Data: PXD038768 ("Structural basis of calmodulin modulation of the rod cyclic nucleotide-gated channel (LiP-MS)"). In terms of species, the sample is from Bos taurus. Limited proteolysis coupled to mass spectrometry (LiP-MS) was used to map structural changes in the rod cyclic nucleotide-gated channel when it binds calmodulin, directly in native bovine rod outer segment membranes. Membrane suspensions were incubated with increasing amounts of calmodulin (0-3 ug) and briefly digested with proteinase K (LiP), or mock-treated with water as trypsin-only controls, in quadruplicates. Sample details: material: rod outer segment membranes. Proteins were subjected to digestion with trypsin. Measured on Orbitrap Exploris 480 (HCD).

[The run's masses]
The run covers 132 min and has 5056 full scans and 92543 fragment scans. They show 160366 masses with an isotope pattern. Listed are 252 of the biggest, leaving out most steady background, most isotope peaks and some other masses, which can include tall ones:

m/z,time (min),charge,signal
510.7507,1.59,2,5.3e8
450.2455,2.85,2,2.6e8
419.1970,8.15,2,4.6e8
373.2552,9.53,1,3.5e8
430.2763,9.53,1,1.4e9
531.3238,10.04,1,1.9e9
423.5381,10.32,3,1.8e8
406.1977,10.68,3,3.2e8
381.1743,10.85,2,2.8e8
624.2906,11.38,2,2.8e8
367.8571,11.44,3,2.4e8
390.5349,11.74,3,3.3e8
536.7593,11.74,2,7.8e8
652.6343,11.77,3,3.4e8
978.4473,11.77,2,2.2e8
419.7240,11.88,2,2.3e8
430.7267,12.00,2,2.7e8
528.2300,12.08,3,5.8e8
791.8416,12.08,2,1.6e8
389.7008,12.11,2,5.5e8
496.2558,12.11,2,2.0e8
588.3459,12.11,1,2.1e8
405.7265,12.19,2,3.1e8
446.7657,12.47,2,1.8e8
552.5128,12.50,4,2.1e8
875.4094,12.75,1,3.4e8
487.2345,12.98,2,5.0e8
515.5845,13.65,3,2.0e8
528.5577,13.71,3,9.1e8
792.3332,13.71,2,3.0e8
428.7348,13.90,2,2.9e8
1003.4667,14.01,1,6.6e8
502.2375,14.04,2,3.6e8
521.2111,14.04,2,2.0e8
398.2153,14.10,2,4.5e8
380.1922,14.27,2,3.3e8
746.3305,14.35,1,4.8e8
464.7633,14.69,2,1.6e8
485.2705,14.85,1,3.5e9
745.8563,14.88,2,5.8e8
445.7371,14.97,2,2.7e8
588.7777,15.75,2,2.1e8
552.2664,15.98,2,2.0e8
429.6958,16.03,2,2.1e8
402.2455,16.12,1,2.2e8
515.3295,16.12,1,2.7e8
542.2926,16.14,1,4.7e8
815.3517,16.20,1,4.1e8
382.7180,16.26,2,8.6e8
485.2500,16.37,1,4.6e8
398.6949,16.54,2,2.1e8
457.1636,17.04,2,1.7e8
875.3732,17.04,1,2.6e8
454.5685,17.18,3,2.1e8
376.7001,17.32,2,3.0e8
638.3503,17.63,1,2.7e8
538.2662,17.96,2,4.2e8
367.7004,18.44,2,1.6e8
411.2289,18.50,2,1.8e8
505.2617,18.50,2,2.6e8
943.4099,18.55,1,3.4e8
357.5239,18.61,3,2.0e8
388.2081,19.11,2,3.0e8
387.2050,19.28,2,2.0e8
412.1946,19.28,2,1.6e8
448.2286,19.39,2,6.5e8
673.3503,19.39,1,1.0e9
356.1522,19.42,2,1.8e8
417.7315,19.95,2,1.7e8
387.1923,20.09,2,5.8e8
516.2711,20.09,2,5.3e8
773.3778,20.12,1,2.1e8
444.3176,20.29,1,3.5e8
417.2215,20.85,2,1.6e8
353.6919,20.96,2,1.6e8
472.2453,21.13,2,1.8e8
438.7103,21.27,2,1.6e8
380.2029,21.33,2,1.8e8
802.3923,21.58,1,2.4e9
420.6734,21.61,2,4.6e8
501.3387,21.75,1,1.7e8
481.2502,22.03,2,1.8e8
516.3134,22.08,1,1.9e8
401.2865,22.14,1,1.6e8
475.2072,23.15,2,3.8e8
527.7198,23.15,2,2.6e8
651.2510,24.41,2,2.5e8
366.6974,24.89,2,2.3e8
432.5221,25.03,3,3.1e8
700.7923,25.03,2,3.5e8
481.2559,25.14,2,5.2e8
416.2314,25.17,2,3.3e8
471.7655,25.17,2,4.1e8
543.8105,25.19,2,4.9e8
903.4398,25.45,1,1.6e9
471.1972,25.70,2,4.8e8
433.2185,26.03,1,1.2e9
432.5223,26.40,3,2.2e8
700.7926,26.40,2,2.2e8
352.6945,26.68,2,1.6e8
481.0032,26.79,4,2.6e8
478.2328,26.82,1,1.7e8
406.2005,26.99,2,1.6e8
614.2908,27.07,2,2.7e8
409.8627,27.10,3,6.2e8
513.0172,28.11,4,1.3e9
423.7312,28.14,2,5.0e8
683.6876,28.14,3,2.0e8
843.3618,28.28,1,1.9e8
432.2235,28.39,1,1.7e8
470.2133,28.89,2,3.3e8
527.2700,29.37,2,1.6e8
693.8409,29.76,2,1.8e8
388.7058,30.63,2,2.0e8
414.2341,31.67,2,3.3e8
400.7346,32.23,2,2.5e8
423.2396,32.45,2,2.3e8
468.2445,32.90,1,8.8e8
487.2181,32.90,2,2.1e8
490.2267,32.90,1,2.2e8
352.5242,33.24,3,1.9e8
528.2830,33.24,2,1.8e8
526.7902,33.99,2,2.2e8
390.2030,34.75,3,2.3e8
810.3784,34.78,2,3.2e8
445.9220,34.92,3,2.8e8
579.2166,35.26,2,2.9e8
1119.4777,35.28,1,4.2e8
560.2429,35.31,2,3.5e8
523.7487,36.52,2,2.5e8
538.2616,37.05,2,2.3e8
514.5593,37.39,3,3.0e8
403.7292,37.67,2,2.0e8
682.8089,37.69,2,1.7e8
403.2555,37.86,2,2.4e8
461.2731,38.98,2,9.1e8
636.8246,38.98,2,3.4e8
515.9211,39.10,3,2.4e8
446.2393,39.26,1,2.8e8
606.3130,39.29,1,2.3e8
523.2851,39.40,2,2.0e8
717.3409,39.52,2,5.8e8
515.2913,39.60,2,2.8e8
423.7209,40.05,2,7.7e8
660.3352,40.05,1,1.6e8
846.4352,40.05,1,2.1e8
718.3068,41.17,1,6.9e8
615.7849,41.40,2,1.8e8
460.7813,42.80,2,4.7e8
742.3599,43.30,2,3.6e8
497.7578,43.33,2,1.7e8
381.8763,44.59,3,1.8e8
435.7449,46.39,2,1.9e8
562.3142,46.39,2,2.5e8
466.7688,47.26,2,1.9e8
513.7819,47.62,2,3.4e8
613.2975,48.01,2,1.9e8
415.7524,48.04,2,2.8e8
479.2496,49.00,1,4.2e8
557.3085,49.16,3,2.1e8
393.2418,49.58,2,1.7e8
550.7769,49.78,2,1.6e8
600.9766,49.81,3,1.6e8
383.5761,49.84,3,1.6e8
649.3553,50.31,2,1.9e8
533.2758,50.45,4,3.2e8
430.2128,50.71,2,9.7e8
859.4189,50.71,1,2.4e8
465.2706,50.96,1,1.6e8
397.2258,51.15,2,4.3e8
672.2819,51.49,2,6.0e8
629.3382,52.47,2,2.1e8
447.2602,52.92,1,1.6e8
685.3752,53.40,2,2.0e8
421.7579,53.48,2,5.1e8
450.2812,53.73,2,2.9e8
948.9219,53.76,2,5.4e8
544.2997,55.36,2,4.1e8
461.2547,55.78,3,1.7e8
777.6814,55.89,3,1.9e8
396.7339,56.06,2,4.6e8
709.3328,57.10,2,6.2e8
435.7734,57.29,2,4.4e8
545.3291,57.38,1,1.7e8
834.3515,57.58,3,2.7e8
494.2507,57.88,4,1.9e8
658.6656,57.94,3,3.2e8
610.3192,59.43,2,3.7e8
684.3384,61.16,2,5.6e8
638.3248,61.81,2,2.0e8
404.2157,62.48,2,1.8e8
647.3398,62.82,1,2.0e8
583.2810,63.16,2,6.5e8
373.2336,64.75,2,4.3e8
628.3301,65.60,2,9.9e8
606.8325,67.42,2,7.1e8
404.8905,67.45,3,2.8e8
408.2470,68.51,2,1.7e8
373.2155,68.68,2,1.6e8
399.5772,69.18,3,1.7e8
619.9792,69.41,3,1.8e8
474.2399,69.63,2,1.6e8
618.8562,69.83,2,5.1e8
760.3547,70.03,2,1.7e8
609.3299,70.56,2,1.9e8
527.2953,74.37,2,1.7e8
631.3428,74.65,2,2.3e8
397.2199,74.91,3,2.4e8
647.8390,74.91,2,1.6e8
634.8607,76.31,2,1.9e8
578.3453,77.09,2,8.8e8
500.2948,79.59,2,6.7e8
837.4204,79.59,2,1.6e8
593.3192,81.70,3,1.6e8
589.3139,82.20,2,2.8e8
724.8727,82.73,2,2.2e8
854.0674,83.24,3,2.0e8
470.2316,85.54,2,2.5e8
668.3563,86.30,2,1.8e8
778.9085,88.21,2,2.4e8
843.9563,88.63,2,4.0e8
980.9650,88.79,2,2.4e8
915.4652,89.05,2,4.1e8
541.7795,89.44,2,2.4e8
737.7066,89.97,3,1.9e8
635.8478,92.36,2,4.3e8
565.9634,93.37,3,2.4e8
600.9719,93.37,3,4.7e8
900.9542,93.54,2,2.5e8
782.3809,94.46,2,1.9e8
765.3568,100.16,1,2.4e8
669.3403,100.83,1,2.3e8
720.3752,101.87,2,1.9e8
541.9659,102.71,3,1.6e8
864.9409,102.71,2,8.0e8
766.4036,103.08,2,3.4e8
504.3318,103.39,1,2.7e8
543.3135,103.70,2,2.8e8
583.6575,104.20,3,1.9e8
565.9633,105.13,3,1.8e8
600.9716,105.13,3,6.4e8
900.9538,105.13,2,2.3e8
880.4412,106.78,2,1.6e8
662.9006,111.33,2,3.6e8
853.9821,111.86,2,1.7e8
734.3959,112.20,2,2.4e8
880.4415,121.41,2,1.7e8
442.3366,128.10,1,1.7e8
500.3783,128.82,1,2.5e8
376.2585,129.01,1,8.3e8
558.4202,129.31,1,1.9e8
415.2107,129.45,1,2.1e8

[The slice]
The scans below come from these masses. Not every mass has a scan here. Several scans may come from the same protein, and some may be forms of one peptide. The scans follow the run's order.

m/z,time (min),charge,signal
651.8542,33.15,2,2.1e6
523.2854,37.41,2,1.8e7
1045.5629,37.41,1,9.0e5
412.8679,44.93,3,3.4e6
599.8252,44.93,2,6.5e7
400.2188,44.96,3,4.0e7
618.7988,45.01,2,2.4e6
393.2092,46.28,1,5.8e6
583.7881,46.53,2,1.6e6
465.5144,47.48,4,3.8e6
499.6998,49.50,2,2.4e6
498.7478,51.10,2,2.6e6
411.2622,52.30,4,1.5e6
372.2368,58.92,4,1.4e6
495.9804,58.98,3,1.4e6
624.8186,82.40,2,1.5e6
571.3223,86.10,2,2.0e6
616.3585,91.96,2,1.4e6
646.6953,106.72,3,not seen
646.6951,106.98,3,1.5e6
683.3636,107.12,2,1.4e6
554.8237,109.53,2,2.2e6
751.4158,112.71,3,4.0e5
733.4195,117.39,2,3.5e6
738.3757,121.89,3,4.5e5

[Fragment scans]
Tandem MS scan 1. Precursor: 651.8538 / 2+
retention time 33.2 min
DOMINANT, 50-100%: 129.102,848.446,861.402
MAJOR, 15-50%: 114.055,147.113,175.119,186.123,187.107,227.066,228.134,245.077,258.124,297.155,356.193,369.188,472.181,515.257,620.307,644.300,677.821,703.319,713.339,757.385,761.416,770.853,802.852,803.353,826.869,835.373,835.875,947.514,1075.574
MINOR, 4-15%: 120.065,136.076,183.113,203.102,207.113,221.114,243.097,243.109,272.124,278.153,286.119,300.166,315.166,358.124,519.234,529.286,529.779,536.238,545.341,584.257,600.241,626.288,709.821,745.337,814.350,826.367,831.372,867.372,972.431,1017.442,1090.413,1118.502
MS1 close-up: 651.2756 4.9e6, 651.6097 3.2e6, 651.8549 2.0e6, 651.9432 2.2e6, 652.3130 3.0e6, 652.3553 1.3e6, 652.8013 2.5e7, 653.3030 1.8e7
Marked peaks: y1 (147.113), y4 (545.341), y6 (761.416), y7 (848.446), y8 (947.514), y9 (1075.574), b2 (228.134), b3 (356.193), y1-H2O (129.102), y9-H2O^2+ (529.286), y9-NH3^2+ (529.779), QVS-H2O internal (297.155), QVS internal (315.166)
Top hit: LNQVSSEIREK
P(correct): 0.99
Could also be: none
From: Very-long-chain 3-oxoacyl-CoA reductase (HSD17B12, F6RBM0)

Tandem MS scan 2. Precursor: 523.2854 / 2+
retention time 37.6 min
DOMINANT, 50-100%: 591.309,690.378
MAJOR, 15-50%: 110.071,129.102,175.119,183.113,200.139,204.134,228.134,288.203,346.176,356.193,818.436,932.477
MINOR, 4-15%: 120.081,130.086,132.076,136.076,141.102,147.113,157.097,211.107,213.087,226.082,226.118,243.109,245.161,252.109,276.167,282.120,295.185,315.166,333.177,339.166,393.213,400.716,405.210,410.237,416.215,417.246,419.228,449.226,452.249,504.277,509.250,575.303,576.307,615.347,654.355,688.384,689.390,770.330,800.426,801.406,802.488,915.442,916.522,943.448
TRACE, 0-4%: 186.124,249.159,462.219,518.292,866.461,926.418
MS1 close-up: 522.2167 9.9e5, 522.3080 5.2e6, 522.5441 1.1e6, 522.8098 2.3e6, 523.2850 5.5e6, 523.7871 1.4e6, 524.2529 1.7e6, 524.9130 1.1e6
Against scan 1, the neutral mass is about 257.14 Da lighter. Recurring here: that scan's b2 and b3. Shifted by that mass: scan 1's y4 to 288.203 (y2 here), y6 to 504.277 (y4 here), y7 to 591.309 (y5 here), y8 to 690.378 (y6 here), y9 to 818.436 (y7 here).
Marked peaks: y1 (175.119), y2 (288.203), y3 (417.246), y4 (504.277), y5 (591.309), y6 (690.378), y7 (818.436), y8 (932.477), b2 (228.134), b3 (356.193), y7-H2O (800.426), y7-NH3 (801.406), y7-H2O^2+ (400.716), b2-NH3 (211.107), b3-NH3 (339.166), a2 (200.139), NQ internal (243.109), QVS internal (315.166)
Top hit: LNQVSSEIR
P(correct): 0.99
Could also be: none
From: Very-long-chain 3-oxoacyl-CoA reductase (HSD17B12, F6RBM0)

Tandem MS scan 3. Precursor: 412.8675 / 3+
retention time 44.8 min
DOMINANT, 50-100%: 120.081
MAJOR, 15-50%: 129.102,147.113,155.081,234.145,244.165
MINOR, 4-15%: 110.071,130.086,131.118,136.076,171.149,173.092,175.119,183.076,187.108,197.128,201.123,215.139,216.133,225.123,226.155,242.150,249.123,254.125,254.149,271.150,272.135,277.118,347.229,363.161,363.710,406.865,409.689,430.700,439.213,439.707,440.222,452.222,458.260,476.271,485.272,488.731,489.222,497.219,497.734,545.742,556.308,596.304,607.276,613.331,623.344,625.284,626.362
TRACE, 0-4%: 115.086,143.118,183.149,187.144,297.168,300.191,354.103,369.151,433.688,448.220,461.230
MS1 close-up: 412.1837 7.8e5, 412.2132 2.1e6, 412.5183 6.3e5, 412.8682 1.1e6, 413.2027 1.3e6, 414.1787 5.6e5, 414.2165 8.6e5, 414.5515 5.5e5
Marked peaks: y1 (147.113), y2 (244.165), y7^2+ (440.222), y8^2+ (497.734), b8^2+ (497.219), b9^2+ (545.742), y1-H2O (129.102), y1-NH3 (130.086), y2-H2O (226.155), y8-H2O^2+ (488.731), y8-NH3^2+ (489.222), b2-H2O (225.123), a2 (215.139), prec-H2O^3+ (406.865)
Top hit: EIDLVNRDPK, carrying a calcium ion in place of two protons (+37.947 Da) at an undetermined site
P(correct): 0.40
Could also be: something unlisted (prob. 0.60)
From: Caveolin-1 (CAV1, P79132) (or a close relative), if the peptide is right

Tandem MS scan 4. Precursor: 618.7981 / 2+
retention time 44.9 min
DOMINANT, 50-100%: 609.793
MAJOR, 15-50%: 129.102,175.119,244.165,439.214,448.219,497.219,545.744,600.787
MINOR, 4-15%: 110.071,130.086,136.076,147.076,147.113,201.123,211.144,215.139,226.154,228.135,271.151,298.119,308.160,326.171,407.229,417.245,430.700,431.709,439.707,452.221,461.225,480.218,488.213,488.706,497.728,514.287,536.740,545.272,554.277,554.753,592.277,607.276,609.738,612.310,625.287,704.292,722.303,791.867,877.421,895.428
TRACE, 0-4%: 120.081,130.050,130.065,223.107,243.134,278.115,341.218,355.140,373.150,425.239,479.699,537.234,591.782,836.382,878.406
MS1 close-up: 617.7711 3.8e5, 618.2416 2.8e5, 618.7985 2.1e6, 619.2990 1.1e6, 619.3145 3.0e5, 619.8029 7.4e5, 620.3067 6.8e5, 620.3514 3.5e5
Marked peaks: y1 (147.113), y2 (244.165), y9^2+ (554.277), b2 (243.134), b6 (722.303), b7 (878.406), b7^2+ (439.707), b8^2+ (497.219), b9^2+ (545.744), y1-H2O (129.102), y1-NH3 (130.086), y2-H2O (226.154), y5-NH3 (612.310), y9-H2O^2+ (545.272), b6-H2O (704.292), b7-H2O^2+ (430.700), b8-H2O^2+ (488.213), b8-NH3^2+ (488.706), b9-H2O^2+ (536.740), b9-NH3^2+ (537.234), a2 (215.139), prec-H2O^2+ (609.793), NR internal (271.151)
Top hit: EIDLVNRDPK with a calcium ion in place of two protons (+37.947 Da); the site is not settled
P(correct): 0.90
Could also be: none
From: Caveolin-1 (CAV1, P79132) (or a close relative)

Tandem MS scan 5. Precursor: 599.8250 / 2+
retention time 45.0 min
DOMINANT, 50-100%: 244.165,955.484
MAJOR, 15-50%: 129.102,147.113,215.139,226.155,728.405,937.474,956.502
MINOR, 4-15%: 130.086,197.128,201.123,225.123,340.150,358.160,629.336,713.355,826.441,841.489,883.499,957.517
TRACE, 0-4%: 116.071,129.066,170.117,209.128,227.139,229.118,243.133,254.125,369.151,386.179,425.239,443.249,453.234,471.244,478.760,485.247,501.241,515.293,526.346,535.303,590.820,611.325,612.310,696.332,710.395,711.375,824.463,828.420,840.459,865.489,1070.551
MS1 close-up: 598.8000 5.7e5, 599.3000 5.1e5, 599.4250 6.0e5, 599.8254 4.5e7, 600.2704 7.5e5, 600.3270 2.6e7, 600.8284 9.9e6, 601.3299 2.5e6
Against scan 4, the neutral mass is about 37.95 Da lighter. Recurring here: that scan's b2, y1 and y2. Moved by the same mass, divided by the ion's charge: that scan's b7 to 840.459, y9^2+ to 535.303.
Marked peaks: y1 (147.113), y2 (244.165), y4 (515.293), y5 (629.336), y6 (728.405), y7 (841.489), y8^2+ (478.760), y9^2+ (535.303), b2 (243.133), b3 (358.160), b4 (471.244), b7 (840.459), b8 (955.484), y1-H2O (129.102), y1-NH3 (130.086), y2-H2O (226.155), y2-NH3 (227.139), y5-H2O (611.325), y5-NH3 (612.310), y6-H2O (710.395), y6-NH3 (711.375), y7-NH3 (824.463), b2-H2O (225.123), b3-H2O (340.150), b4-H2O (453.234), b8-H2O (937.474), a2 (215.139), a4 (443.249), prec-H2O^2+ (590.820), ID-CO internal (201.123), ID internal (229.118), NRD internal (386.179), VNRD internal (485.247)
Top hit: EIDLVNRDPK
P(correct): 0.99
Could also be: none
From: Caveolin-1 (CAV1, P79132) (or a close relative)

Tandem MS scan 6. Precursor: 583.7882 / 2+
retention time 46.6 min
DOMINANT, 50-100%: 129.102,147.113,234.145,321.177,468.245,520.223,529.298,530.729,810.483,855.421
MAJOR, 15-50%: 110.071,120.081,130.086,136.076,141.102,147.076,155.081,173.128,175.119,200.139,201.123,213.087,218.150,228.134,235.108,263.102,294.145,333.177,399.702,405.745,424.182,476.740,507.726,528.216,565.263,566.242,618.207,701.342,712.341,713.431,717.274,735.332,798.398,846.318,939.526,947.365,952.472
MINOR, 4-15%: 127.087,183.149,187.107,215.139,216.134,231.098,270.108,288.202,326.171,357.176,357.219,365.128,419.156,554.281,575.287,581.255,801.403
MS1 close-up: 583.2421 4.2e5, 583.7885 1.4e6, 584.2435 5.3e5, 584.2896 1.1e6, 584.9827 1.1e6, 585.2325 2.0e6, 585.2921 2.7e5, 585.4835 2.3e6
Marked peaks: y1 (147.113), y2 (218.150), y3 (333.177), y5 (529.298), y7 (701.342), y8 (798.398), y8^2+ (399.702), y9 (855.421), y10 (952.472), y10^2+ (476.740), b8 (735.332), y1-H2O (129.102), y1-NH3 (130.086), y2-H2O (200.139), y2-NH3 (201.123), b3-H2O (294.145), a2 (187.107), PGD internal (270.108), PGPGD internal (424.182), PGDPVD internal (581.255)
Top hit: (+42.01)-ATPGPGDPVDAK
P(correct): 0.99
Could also be: none
From: Cytochrome c oxidase assembly factor 3 homolog, mitochondrial (COA3, Q3T0E3)

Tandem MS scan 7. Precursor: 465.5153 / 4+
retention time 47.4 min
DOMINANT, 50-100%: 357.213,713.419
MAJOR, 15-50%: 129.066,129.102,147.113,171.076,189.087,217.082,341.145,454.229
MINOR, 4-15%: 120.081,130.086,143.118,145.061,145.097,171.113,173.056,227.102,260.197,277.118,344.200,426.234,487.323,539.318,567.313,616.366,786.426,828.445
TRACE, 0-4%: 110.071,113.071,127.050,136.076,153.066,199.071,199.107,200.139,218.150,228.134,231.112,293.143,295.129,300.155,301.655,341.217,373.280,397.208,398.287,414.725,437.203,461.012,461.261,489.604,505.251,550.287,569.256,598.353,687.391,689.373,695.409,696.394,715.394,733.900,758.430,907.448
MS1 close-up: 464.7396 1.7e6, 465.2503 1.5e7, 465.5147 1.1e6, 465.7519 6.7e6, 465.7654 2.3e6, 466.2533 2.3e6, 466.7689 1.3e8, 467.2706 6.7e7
Marked peaks: y1 (147.113), y8 (907.448), y8^2+ (454.229), b3 (398.287), b13^2+ (733.900), b13^3+ (489.604), y1-H2O (129.102), y1-NH3 (130.086), y14-H2O^2+ (786.426), prec-H2O^4+ (461.012), prec-NH3^4+ (461.261), immonium F (120.081)
Top hit: IRKPTLDKPSSENFVK
P(correct): 0.90
Could also be: none
From: Very-long-chain 3-oxoacyl-CoA reductase (HSD17B12, F6RBM0)

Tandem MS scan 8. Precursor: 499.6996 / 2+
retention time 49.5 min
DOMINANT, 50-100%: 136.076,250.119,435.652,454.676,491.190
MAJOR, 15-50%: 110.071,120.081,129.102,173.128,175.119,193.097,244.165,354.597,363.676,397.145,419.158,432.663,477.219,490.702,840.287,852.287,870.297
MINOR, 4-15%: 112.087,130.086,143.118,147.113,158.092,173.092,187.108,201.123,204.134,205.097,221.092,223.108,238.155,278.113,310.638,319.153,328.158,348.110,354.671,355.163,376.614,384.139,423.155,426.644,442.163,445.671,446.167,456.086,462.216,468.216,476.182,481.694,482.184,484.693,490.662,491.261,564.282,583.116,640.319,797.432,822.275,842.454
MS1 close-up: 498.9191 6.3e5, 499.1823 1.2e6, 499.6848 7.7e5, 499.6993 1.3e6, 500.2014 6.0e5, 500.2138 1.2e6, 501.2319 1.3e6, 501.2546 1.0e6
Marked peaks: no ion series assigned
Top hit: no confident match

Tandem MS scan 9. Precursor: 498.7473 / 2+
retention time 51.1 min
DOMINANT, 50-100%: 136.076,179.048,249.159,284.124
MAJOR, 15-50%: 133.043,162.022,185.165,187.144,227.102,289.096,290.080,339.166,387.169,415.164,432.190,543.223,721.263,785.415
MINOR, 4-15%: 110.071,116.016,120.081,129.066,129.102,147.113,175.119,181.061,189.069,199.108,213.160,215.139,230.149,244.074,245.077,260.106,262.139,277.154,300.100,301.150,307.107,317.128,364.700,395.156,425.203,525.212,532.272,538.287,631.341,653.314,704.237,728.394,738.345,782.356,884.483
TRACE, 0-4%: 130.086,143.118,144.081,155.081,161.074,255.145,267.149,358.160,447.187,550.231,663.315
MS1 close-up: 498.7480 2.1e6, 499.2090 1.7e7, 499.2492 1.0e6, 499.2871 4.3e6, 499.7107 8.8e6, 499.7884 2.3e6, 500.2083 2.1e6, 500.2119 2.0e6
Marked peaks: y1 (147.113), y2 (262.139), y3 (425.203), y4 (538.287), y5 (653.314), y6 (782.356), b2 (215.139), y1-H2O (129.102), y1-NH3 (130.086), a2 (187.144), immonium Y (136.076)
Top hit: TLEDIYDK
P(correct): 0.90
Could also be: none
From: Very-long-chain 3-oxoacyl-CoA reductase (HSD17B12, F6RBM0)

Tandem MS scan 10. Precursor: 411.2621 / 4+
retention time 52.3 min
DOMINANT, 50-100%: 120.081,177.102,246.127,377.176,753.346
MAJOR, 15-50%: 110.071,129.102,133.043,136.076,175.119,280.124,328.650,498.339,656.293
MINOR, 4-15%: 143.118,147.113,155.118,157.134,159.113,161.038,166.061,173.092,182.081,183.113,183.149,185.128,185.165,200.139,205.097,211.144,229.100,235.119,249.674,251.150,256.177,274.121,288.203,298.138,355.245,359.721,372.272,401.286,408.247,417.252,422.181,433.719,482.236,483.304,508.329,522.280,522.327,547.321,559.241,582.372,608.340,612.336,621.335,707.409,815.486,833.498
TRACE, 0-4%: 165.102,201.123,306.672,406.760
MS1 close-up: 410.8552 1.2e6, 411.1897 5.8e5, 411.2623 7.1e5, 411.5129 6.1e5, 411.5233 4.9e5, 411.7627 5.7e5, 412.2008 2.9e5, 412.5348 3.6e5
Marked peaks: y1 (175.119), y2 (288.203), y3 (401.286), y4 (498.339), y4^2+ (249.674), y7 (833.498), y7^2+ (417.252), b2 (256.177), b3 (355.245), b4 (483.304), b5 (582.372), b9^2+ (522.327), y6-H2O^2+ (359.721), y7-H2O (815.486), y7-H2O^2+ (408.247), b2-NH3^2+ (120.081), prec-H2O^4+ (406.760), immonium H (110.071)
Top hit: RVVQVVKPHTPLIR
P(correct): 0.99
Could also be: none
From: Alpha-ketoglutarate dehydrogenase component 4 (KGD4, P82908)

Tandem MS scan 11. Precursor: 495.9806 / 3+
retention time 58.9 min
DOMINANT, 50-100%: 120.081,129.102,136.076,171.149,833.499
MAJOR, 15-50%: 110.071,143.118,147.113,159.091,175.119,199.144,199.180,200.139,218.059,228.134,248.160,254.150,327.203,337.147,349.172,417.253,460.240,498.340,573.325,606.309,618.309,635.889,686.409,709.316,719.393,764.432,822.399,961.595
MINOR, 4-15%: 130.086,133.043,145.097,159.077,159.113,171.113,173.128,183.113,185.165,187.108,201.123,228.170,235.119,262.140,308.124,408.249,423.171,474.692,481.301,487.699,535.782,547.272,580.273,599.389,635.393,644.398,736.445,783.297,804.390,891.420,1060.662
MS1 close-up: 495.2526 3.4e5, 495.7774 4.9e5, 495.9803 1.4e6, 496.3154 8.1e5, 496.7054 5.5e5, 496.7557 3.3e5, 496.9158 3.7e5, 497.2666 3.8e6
Relative to scan 10, the neutral mass is about 156.10 Da lighter. Recurring here: scan 10's y1, y4, y7 and y7^2+. Moved by the same mass: scan 10's b3 to 199.144 (b2 here), b4 to 327.203 (b3 here).
Marked peaks: y1 (175.119), y4 (498.340), y5 (599.389), y6 (736.445), y7 (833.499), y7^2+ (417.253), y8 (961.595), y8^2+ (481.301), y9 (1060.662), y11^2+ (644.398), b2 (199.144), b3 (327.203), y7-H2O^2+ (408.249), y11-H2O^2+ (635.393), y11-NH3^2+ (635.889), a2 (171.149), immonium H (110.071)
Top hit: VVQVVKPHTPLIR
P(correct): 0.99
Could also be: none
From: Alpha-ketoglutarate dehydrogenase component 4 (KGD4, P82908)

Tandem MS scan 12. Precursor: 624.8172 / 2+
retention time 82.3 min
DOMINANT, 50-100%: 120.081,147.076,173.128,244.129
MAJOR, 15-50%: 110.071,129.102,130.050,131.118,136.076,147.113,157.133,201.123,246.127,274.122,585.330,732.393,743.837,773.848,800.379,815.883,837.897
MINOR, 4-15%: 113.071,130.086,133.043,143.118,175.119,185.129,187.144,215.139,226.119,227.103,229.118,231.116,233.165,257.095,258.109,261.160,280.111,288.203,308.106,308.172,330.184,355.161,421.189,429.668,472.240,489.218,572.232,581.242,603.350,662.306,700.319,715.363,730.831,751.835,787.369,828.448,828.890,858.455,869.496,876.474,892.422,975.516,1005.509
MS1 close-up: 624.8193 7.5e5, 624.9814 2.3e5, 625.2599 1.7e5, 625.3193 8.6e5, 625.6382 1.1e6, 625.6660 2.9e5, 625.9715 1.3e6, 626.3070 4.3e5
Marked peaks: y1 (147.076), y2 (244.129), y4 (472.240), y6 (715.363), y7 (828.448), y8 (975.516), b2 (274.122), b3 (421.189), b7 (876.474), b8 (1005.509), y1-NH3 (130.050), y2-H2O (226.119), y2-NH3 (227.103), y3-H2O (355.161), b7-H2O (858.455), a2 (246.127), immonium F (120.081), immonium C(cam) (133.043)
Top hit: LC(+57.02)FLDKVEPQ
P(correct): 0.99
Could also be: none
From: Very-long-chain enoyl-CoA reductase (TECR, Q3ZCD7)

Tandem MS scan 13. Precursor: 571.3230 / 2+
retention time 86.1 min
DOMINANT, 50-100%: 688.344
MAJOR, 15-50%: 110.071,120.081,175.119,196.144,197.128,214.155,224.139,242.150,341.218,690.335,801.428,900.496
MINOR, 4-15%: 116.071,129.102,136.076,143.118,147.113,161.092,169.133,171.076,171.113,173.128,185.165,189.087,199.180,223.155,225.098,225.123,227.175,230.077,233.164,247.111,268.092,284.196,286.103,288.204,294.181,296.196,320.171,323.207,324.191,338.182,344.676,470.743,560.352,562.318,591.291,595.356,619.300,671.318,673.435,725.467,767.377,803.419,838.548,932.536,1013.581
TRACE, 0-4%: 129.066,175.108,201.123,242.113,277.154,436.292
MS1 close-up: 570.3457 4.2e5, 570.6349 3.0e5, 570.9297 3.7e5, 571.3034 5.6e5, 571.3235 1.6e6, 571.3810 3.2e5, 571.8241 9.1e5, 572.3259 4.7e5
Marked peaks: y1 (175.119), y5 (591.291), y6 (688.344), y6^2+ (344.676), y7 (801.428), y8 (900.496), y9 (1013.581), b2 (242.150), b3 (341.218), y6-NH3 (671.318), b2-H2O (224.139), b2-NH3 (225.123), b3-H2O (323.207), b3-NH3 (324.191), b4-H2O (436.292), a2 (214.155), prec-H2O^2+ (562.318)
Top hit: QLVLPGMVER
P(correct): 0.99
Could also be: none
From: Very-long-chain 3-oxoacyl-CoA reductase (HSD17B12, F6RBM0)

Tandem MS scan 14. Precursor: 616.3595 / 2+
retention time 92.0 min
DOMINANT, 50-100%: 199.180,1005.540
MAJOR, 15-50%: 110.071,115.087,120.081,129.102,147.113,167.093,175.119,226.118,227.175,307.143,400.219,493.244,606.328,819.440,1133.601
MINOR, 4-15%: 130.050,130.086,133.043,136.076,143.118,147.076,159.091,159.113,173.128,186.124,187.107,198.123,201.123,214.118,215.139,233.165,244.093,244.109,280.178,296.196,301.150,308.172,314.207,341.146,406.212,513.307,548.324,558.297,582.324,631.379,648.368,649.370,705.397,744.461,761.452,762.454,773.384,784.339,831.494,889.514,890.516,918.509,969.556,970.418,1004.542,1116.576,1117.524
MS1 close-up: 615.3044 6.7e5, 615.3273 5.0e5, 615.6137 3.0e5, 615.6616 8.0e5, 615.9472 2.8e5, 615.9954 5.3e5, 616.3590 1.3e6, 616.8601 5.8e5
Marked peaks: y1 (147.113), y2 (307.143), y3 (406.212), y4 (493.244), y5 (606.328), y6 (705.397), y7 (819.440), y8 (918.509), y9 (1005.540), b2 (227.175), b3 (314.207), y1-H2O (129.102), y1-NH3 (130.086), b3-H2O (296.196), a2 (199.180), SV-CO internal (159.113), IS-CO internal (173.128), VN-CO internal (186.124), SV internal (187.107), IS internal (201.123), VN internal (214.118), SVN internal (301.150), SVNV internal (400.219), immonium C(cam) (133.043)
Top hit: LISVNVLSVC(+57.02)K
P(correct): 0.99
Could also be: none
From: Very-long-chain 3-oxoacyl-CoA reductase (HSD17B12, F6RBM0)

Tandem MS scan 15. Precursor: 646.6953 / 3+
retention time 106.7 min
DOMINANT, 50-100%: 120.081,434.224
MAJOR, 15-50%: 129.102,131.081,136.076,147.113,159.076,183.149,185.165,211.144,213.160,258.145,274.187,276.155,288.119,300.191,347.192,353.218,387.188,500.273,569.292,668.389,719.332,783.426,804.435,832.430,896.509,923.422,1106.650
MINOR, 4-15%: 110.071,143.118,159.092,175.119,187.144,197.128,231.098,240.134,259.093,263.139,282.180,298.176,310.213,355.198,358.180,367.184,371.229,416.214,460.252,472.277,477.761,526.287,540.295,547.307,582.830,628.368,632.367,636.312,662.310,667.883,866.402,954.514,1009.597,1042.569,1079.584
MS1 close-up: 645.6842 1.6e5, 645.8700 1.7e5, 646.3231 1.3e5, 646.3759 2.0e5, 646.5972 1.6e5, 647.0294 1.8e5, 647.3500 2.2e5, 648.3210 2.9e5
Marked peaks: y1 (147.113), y5 (569.292), y7 (783.426), y8 (896.509), y9 (1009.597), y10 (1106.650), b2 (159.076), b6 (636.312), b7^2+ (367.184), b8 (832.430), b10 (1042.569), y1-H2O (129.102), b7-H2O^2+ (358.180), a2 (131.081), a8 (804.435), VPL internal (310.213), immonium Y (136.076)
Top hit: SATGRYPVPLLTIYSATK
P(correct): 0.99
Could also be: none
From: Very-long-chain 3-oxoacyl-CoA reductase (HSD17B12, F6RBM0)

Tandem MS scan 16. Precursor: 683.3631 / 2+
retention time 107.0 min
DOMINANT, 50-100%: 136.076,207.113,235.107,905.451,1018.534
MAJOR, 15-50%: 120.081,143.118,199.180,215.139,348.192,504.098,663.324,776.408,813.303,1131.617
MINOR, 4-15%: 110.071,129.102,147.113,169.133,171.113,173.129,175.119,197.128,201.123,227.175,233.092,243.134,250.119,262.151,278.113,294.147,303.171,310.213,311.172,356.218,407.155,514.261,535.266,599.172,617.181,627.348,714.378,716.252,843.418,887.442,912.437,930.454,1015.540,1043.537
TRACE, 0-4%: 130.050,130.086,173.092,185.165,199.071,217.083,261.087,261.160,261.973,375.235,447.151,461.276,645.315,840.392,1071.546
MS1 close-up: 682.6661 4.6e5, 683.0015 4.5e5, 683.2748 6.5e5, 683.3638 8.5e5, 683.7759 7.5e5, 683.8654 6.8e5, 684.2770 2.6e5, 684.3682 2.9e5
Marked peaks: y1 (175.119), y2 (262.151), y3 (375.235), y4 (535.266), y5 (663.324), y6 (776.408), y7 (905.451), y8 (1018.534), y9 (1131.617), b2 (235.107), b3 (348.192), b4 (461.276), y5-H2O (645.315), y7-H2O (887.442), a2 (207.113), IS-CO internal (173.129), LI-CO internal (199.180), IS internal (201.123), IE-CO internal (215.139), LI internal (227.175), IE internal (243.134), FL internal (261.160), LIE internal (356.218), immonium F (120.081)
Top hit: SFLIEIQC(+57.02)ISR
P(correct): 0.99
Could also be: none
From: Caveolin-1 (CAV1, P79132)

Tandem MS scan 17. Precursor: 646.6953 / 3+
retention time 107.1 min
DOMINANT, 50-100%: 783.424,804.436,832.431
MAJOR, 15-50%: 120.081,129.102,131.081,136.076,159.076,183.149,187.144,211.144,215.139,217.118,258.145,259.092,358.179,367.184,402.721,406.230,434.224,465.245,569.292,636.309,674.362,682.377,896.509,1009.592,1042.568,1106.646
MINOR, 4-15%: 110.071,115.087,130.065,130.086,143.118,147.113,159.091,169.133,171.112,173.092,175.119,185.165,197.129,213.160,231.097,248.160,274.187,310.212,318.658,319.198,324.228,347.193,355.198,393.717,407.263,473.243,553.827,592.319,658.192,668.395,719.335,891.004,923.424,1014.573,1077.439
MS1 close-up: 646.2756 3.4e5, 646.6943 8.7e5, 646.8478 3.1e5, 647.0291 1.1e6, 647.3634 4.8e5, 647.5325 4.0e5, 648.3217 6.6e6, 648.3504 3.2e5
The same precursor as scan 15 and at about the same time. Recurring here: that scan's b8, b10, y1, y5, y7, y8, y9 and y10.
Marked peaks: y1 (147.113), y2 (248.160), y3 (319.198), y4 (406.230), y5 (569.292), y6 (682.377), y7 (783.424), y8 (896.509), y9 (1009.592), y10 (1106.646), y10^2+ (553.827), b2 (159.076), b5 (473.243), b6 (636.309), b6^2+ (318.658), b7^2+ (367.184), b8 (832.431), b9^2+ (465.245), b10 (1042.568), y1-H2O (129.102), y1-NH3 (130.086), b7-H2O^2+ (358.179), a2 (131.081), a8 (804.436), a10 (1014.573), PV-CO internal (169.133), AT internal (173.092), PL-CO internal (183.149), LT-CO internal (187.144), PV internal (197.129), PL internal (211.144), LT internal (215.139), VPL internal (310.212), PLL internal (324.228), PVPL internal (407.263), immonium Y (136.076)
Top hit: SATGRYPVPLLTIYSATK
P(correct): 0.99
Could also be: none
From: Very-long-chain 3-oxoacyl-CoA reductase (HSD17B12, F6RBM0)

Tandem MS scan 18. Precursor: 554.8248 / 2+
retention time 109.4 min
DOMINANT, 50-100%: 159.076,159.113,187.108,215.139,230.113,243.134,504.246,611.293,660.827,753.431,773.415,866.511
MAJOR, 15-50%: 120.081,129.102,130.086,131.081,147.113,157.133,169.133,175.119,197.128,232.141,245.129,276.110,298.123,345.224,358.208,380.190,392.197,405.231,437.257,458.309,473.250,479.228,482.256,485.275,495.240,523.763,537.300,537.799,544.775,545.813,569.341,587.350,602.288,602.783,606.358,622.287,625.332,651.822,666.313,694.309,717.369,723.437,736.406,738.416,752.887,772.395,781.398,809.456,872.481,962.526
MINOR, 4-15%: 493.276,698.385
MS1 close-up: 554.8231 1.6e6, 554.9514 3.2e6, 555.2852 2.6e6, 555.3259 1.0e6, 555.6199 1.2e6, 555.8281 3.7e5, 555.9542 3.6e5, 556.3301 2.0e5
Marked peaks: y1 (147.113), y7 (809.456), y7^2+ (405.231), b2 (187.108), b9 (962.526), y1-H2O (129.102), y1-NH3 (130.086), a2 (159.113), prec-H2O^2+ (545.813), immonium F (120.081)
Top hit: SVLPFFVATK
P(correct): 0.25
Could also be: something unlisted (prob. 0.75)
From: Very-long-chain 3-oxoacyl-CoA reductase (HSD17B12, F6RBM0), if the peptide is right

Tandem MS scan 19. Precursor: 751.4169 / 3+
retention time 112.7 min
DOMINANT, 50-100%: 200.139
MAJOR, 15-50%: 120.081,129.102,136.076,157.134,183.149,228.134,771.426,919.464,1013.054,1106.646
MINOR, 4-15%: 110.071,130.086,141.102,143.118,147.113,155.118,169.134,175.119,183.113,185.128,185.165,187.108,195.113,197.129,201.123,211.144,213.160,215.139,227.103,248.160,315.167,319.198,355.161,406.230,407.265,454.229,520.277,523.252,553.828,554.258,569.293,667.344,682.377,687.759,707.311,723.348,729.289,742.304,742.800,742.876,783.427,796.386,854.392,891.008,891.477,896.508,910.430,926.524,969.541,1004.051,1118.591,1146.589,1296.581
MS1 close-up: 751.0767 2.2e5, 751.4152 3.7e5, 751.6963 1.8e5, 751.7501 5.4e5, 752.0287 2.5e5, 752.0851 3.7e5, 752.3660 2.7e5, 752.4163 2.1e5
Against scan 15, the neutral mass is about 314.16 Da heavier. The peaks in common include scan 15's y1, y5, y7, y8 and y10. Moved by the same mass: that scan's b8 to 1146.589 (b11 here).
Marked peaks: y1 (147.113), y2 (248.160), y3 (319.198), y4 (406.230), y5 (569.293), y6 (682.377), y7 (783.427), y8 (896.508), y10 (1106.646), y10^2+ (553.828), y18^2+ (969.541), y19^2+ (1013.054), b2 (228.134), b3 (315.167), b11 (1146.589), y1-H2O (129.102), y1-NH3 (130.086), y19-H2O^2+ (1004.051), a2 (200.139), a11 (1118.591), PV-CO internal (169.134), IS-H2O internal (183.113), PL-CO internal (183.149), PV internal (197.129), IS internal (201.123), PL internal (211.144), LT internal (215.139), PVPL internal (407.265), immonium Y (136.076)
Top hit: NISSATGRYPVPLLTIYSATK
P(correct): 0.99
Could also be: none
From: Very-long-chain 3-oxoacyl-CoA reductase (HSD17B12, F6RBM0)

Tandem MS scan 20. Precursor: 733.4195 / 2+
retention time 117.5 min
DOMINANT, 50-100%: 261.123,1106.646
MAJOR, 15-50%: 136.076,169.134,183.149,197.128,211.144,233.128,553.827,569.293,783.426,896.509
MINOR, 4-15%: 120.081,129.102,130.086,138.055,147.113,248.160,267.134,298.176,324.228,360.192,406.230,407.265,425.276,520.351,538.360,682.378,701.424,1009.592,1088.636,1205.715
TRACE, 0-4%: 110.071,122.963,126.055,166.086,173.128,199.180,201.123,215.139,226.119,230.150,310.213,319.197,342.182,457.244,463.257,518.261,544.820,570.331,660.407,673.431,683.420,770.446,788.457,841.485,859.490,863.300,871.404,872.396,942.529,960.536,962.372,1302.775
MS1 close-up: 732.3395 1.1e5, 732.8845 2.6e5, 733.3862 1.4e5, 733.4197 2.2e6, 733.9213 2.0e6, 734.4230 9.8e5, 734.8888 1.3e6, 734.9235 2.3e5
Compared with scan 15, this peptide measures about 472.24 Da lighter. Recurring here: that scan's y1, y5, y7, y8, y9 and y10. Shifted by that mass: that scan's b8 to 360.192 (b3 here), b10 to 570.331 (b5 here).
Marked peaks: y1 (147.113), y2 (248.160), y3 (319.197), y4 (406.230), y5 (569.293), y6 (682.378), y7 (783.426), y8 (896.509), y9 (1009.592), y10 (1106.646), y10^2+ (553.827), y11 (1205.715), y12 (1302.775), b2 (261.123), b3 (360.192), b4 (457.244), b5 (570.331), b6 (683.420), y1-H2O (129.102), y1-NH3 (130.086), y2-H2O (230.150), y10-H2O (1088.636), y10-H2O^2+ (544.820), b3-H2O (342.182), a2 (233.128), PV-CO internal (169.134), PL-CO internal (183.149), PV internal (197.128), PL internal (211.144), LT internal (215.139), VPL internal (310.213), PLL internal (324.228), PVPL internal (407.265), PLLT internal (425.276), PVPLL internal (520.351), PLLTI internal (538.360), PLLTIY internal (701.424), immonium Y (136.076)
Top hit: YPVPLLTIYSATK
P(correct): 0.99
Could also be: none
From: Very-long-chain 3-oxoacyl-CoA reductase (HSD17B12, F6RBM0)

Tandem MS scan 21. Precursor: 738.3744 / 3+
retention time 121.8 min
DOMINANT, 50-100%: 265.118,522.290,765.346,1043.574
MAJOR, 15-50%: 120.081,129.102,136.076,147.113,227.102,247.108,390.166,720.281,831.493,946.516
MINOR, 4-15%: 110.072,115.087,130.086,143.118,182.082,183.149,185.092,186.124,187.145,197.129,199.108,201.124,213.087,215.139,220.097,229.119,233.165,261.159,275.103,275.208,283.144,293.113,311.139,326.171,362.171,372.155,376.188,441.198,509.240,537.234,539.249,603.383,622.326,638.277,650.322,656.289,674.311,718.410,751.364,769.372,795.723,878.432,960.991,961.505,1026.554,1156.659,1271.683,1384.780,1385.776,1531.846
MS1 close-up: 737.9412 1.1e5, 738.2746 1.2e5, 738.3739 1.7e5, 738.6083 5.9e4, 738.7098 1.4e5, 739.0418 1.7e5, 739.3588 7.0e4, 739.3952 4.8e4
Marked peaks: y1 (147.113), y2 (275.208), y5 (603.383), y6 (718.410), y7 (831.493), y8 (946.516), y9 (1043.574), y9^2+ (522.290), y10 (1156.659), y11 (1271.683), y12 (1384.780), y13 (1531.846), b2 (293.113), b3 (390.166), y1-H2O (129.102), y1-NH3 (130.086), y9-NH3 (1026.554), b2-H2O (275.103), b3-H2O (372.155), a2 (265.118), a3 (362.171), PD-CO internal (185.092), TI-CO internal (187.145), TI-H2O internal (197.129), PE-CO internal (199.108), LD-CO internal (201.124), PD internal (213.087), TI internal (215.139), PE internal (227.102), LD internal (229.119), FL-CO internal (233.165), FL internal (261.159), YF-CO internal (283.144), YF internal (311.139), DIP internal (326.171), FLD internal (376.188), DIPD internal (441.198), PEYF internal (537.234), YFLD internal (539.249), PEYFL internal (650.322), PDLDNT internal (656.289), PEYFLD internal (765.346), immonium F (120.081), immonium Y (136.076), y12 M+1 (1385.776)
Top hit: EYPEYFLDIPDLDNTIKK
P(correct): 0.99
Could also be: none
From: Very-long-chain 3-oxoacyl-CoA reductase (HSD17B12, F6RBM0)

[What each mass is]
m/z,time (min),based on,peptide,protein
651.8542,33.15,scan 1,LNQVSSEIREK,HSD17B12
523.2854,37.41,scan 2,LNQVSSEIR,HSD17B12
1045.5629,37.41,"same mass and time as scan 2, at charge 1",LNQVSSEIR,HSD17B12
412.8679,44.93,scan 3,EIDLVNRDPK with a calcium ion in place of two protons (+37.947 Da) (unlocalised) (only a guess),"CAV1 (or a close relative), if the peptide is right"
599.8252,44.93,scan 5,EIDLVNRDPK,CAV1 (or a close relative)
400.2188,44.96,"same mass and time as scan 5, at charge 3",EIDLVNRDPK,CAV1 (or a close relative)
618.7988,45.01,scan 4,EIDLVNRDPK with a calcium ion in place of two protons (+37.947 Da); the site is not settled,CAV1 (or a close relative)
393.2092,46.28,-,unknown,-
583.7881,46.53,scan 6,(+42.01)-ATPGPGDPVDAK,COA3
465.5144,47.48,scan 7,IRKPTLDKPSSENFVK,HSD17B12
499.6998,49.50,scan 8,unknown,-
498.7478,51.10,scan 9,TLEDIYDK,HSD17B12
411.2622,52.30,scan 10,RVVQVVKPHTPLIR,KGD4
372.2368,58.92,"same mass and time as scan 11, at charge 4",VVQVVKPHTPLIR,KGD4
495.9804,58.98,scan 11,VVQVVKPHTPLIR,KGD4
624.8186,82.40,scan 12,LC(+57.02)FLDKVEPQ,TECR
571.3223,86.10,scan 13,QLVLPGMVER,HSD17B12
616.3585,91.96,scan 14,LISVNVLSVC(+57.02)K,HSD17B12
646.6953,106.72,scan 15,SATGRYPVPLLTIYSATK,HSD17B12
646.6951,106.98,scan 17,SATGRYPVPLLTIYSATK,HSD17B12
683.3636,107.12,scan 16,SFLIEIQC(+57.02)ISR,CAV1
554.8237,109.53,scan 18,SVLPFFVATK (only a guess),"HSD17B12, if the peptide is right"
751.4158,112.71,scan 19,NISSATGRYPVPLLTIYSATK,HSD17B12
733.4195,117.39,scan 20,YPVPLLTIYSATK,HSD17B12
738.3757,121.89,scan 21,EYPEYFLDIPDLDNTIKK,HSD17B12

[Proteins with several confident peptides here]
- Scans 1, 2, 7, 9, 13, 14, 15, 17, 19, 20 and 21: 10 peptides of Very-long-chain 3-oxoacyl-CoA reductase (HSD17B12, F6RBM0). These scans cover residues 145-155, 168-175, 197-225, 228-237, 244-264 and 300-315 of its 370 residues. Scan 18 may belong here too.
- Scans 4, 5 and 16: 2 peptides of Caveolin-1 (CAV1, P79132). These scans cover residues 48-57 and 136-146 of its 178 residues. 1 of the peptides could also come from a close relative. Scan 3 may belong here too.
- Scans 10 and 11: 2 peptides of Alpha-ketoglutarate dehydrogenase component 4 (KGD4, P82908). These scans cover residues 11-24 of its 103 residues.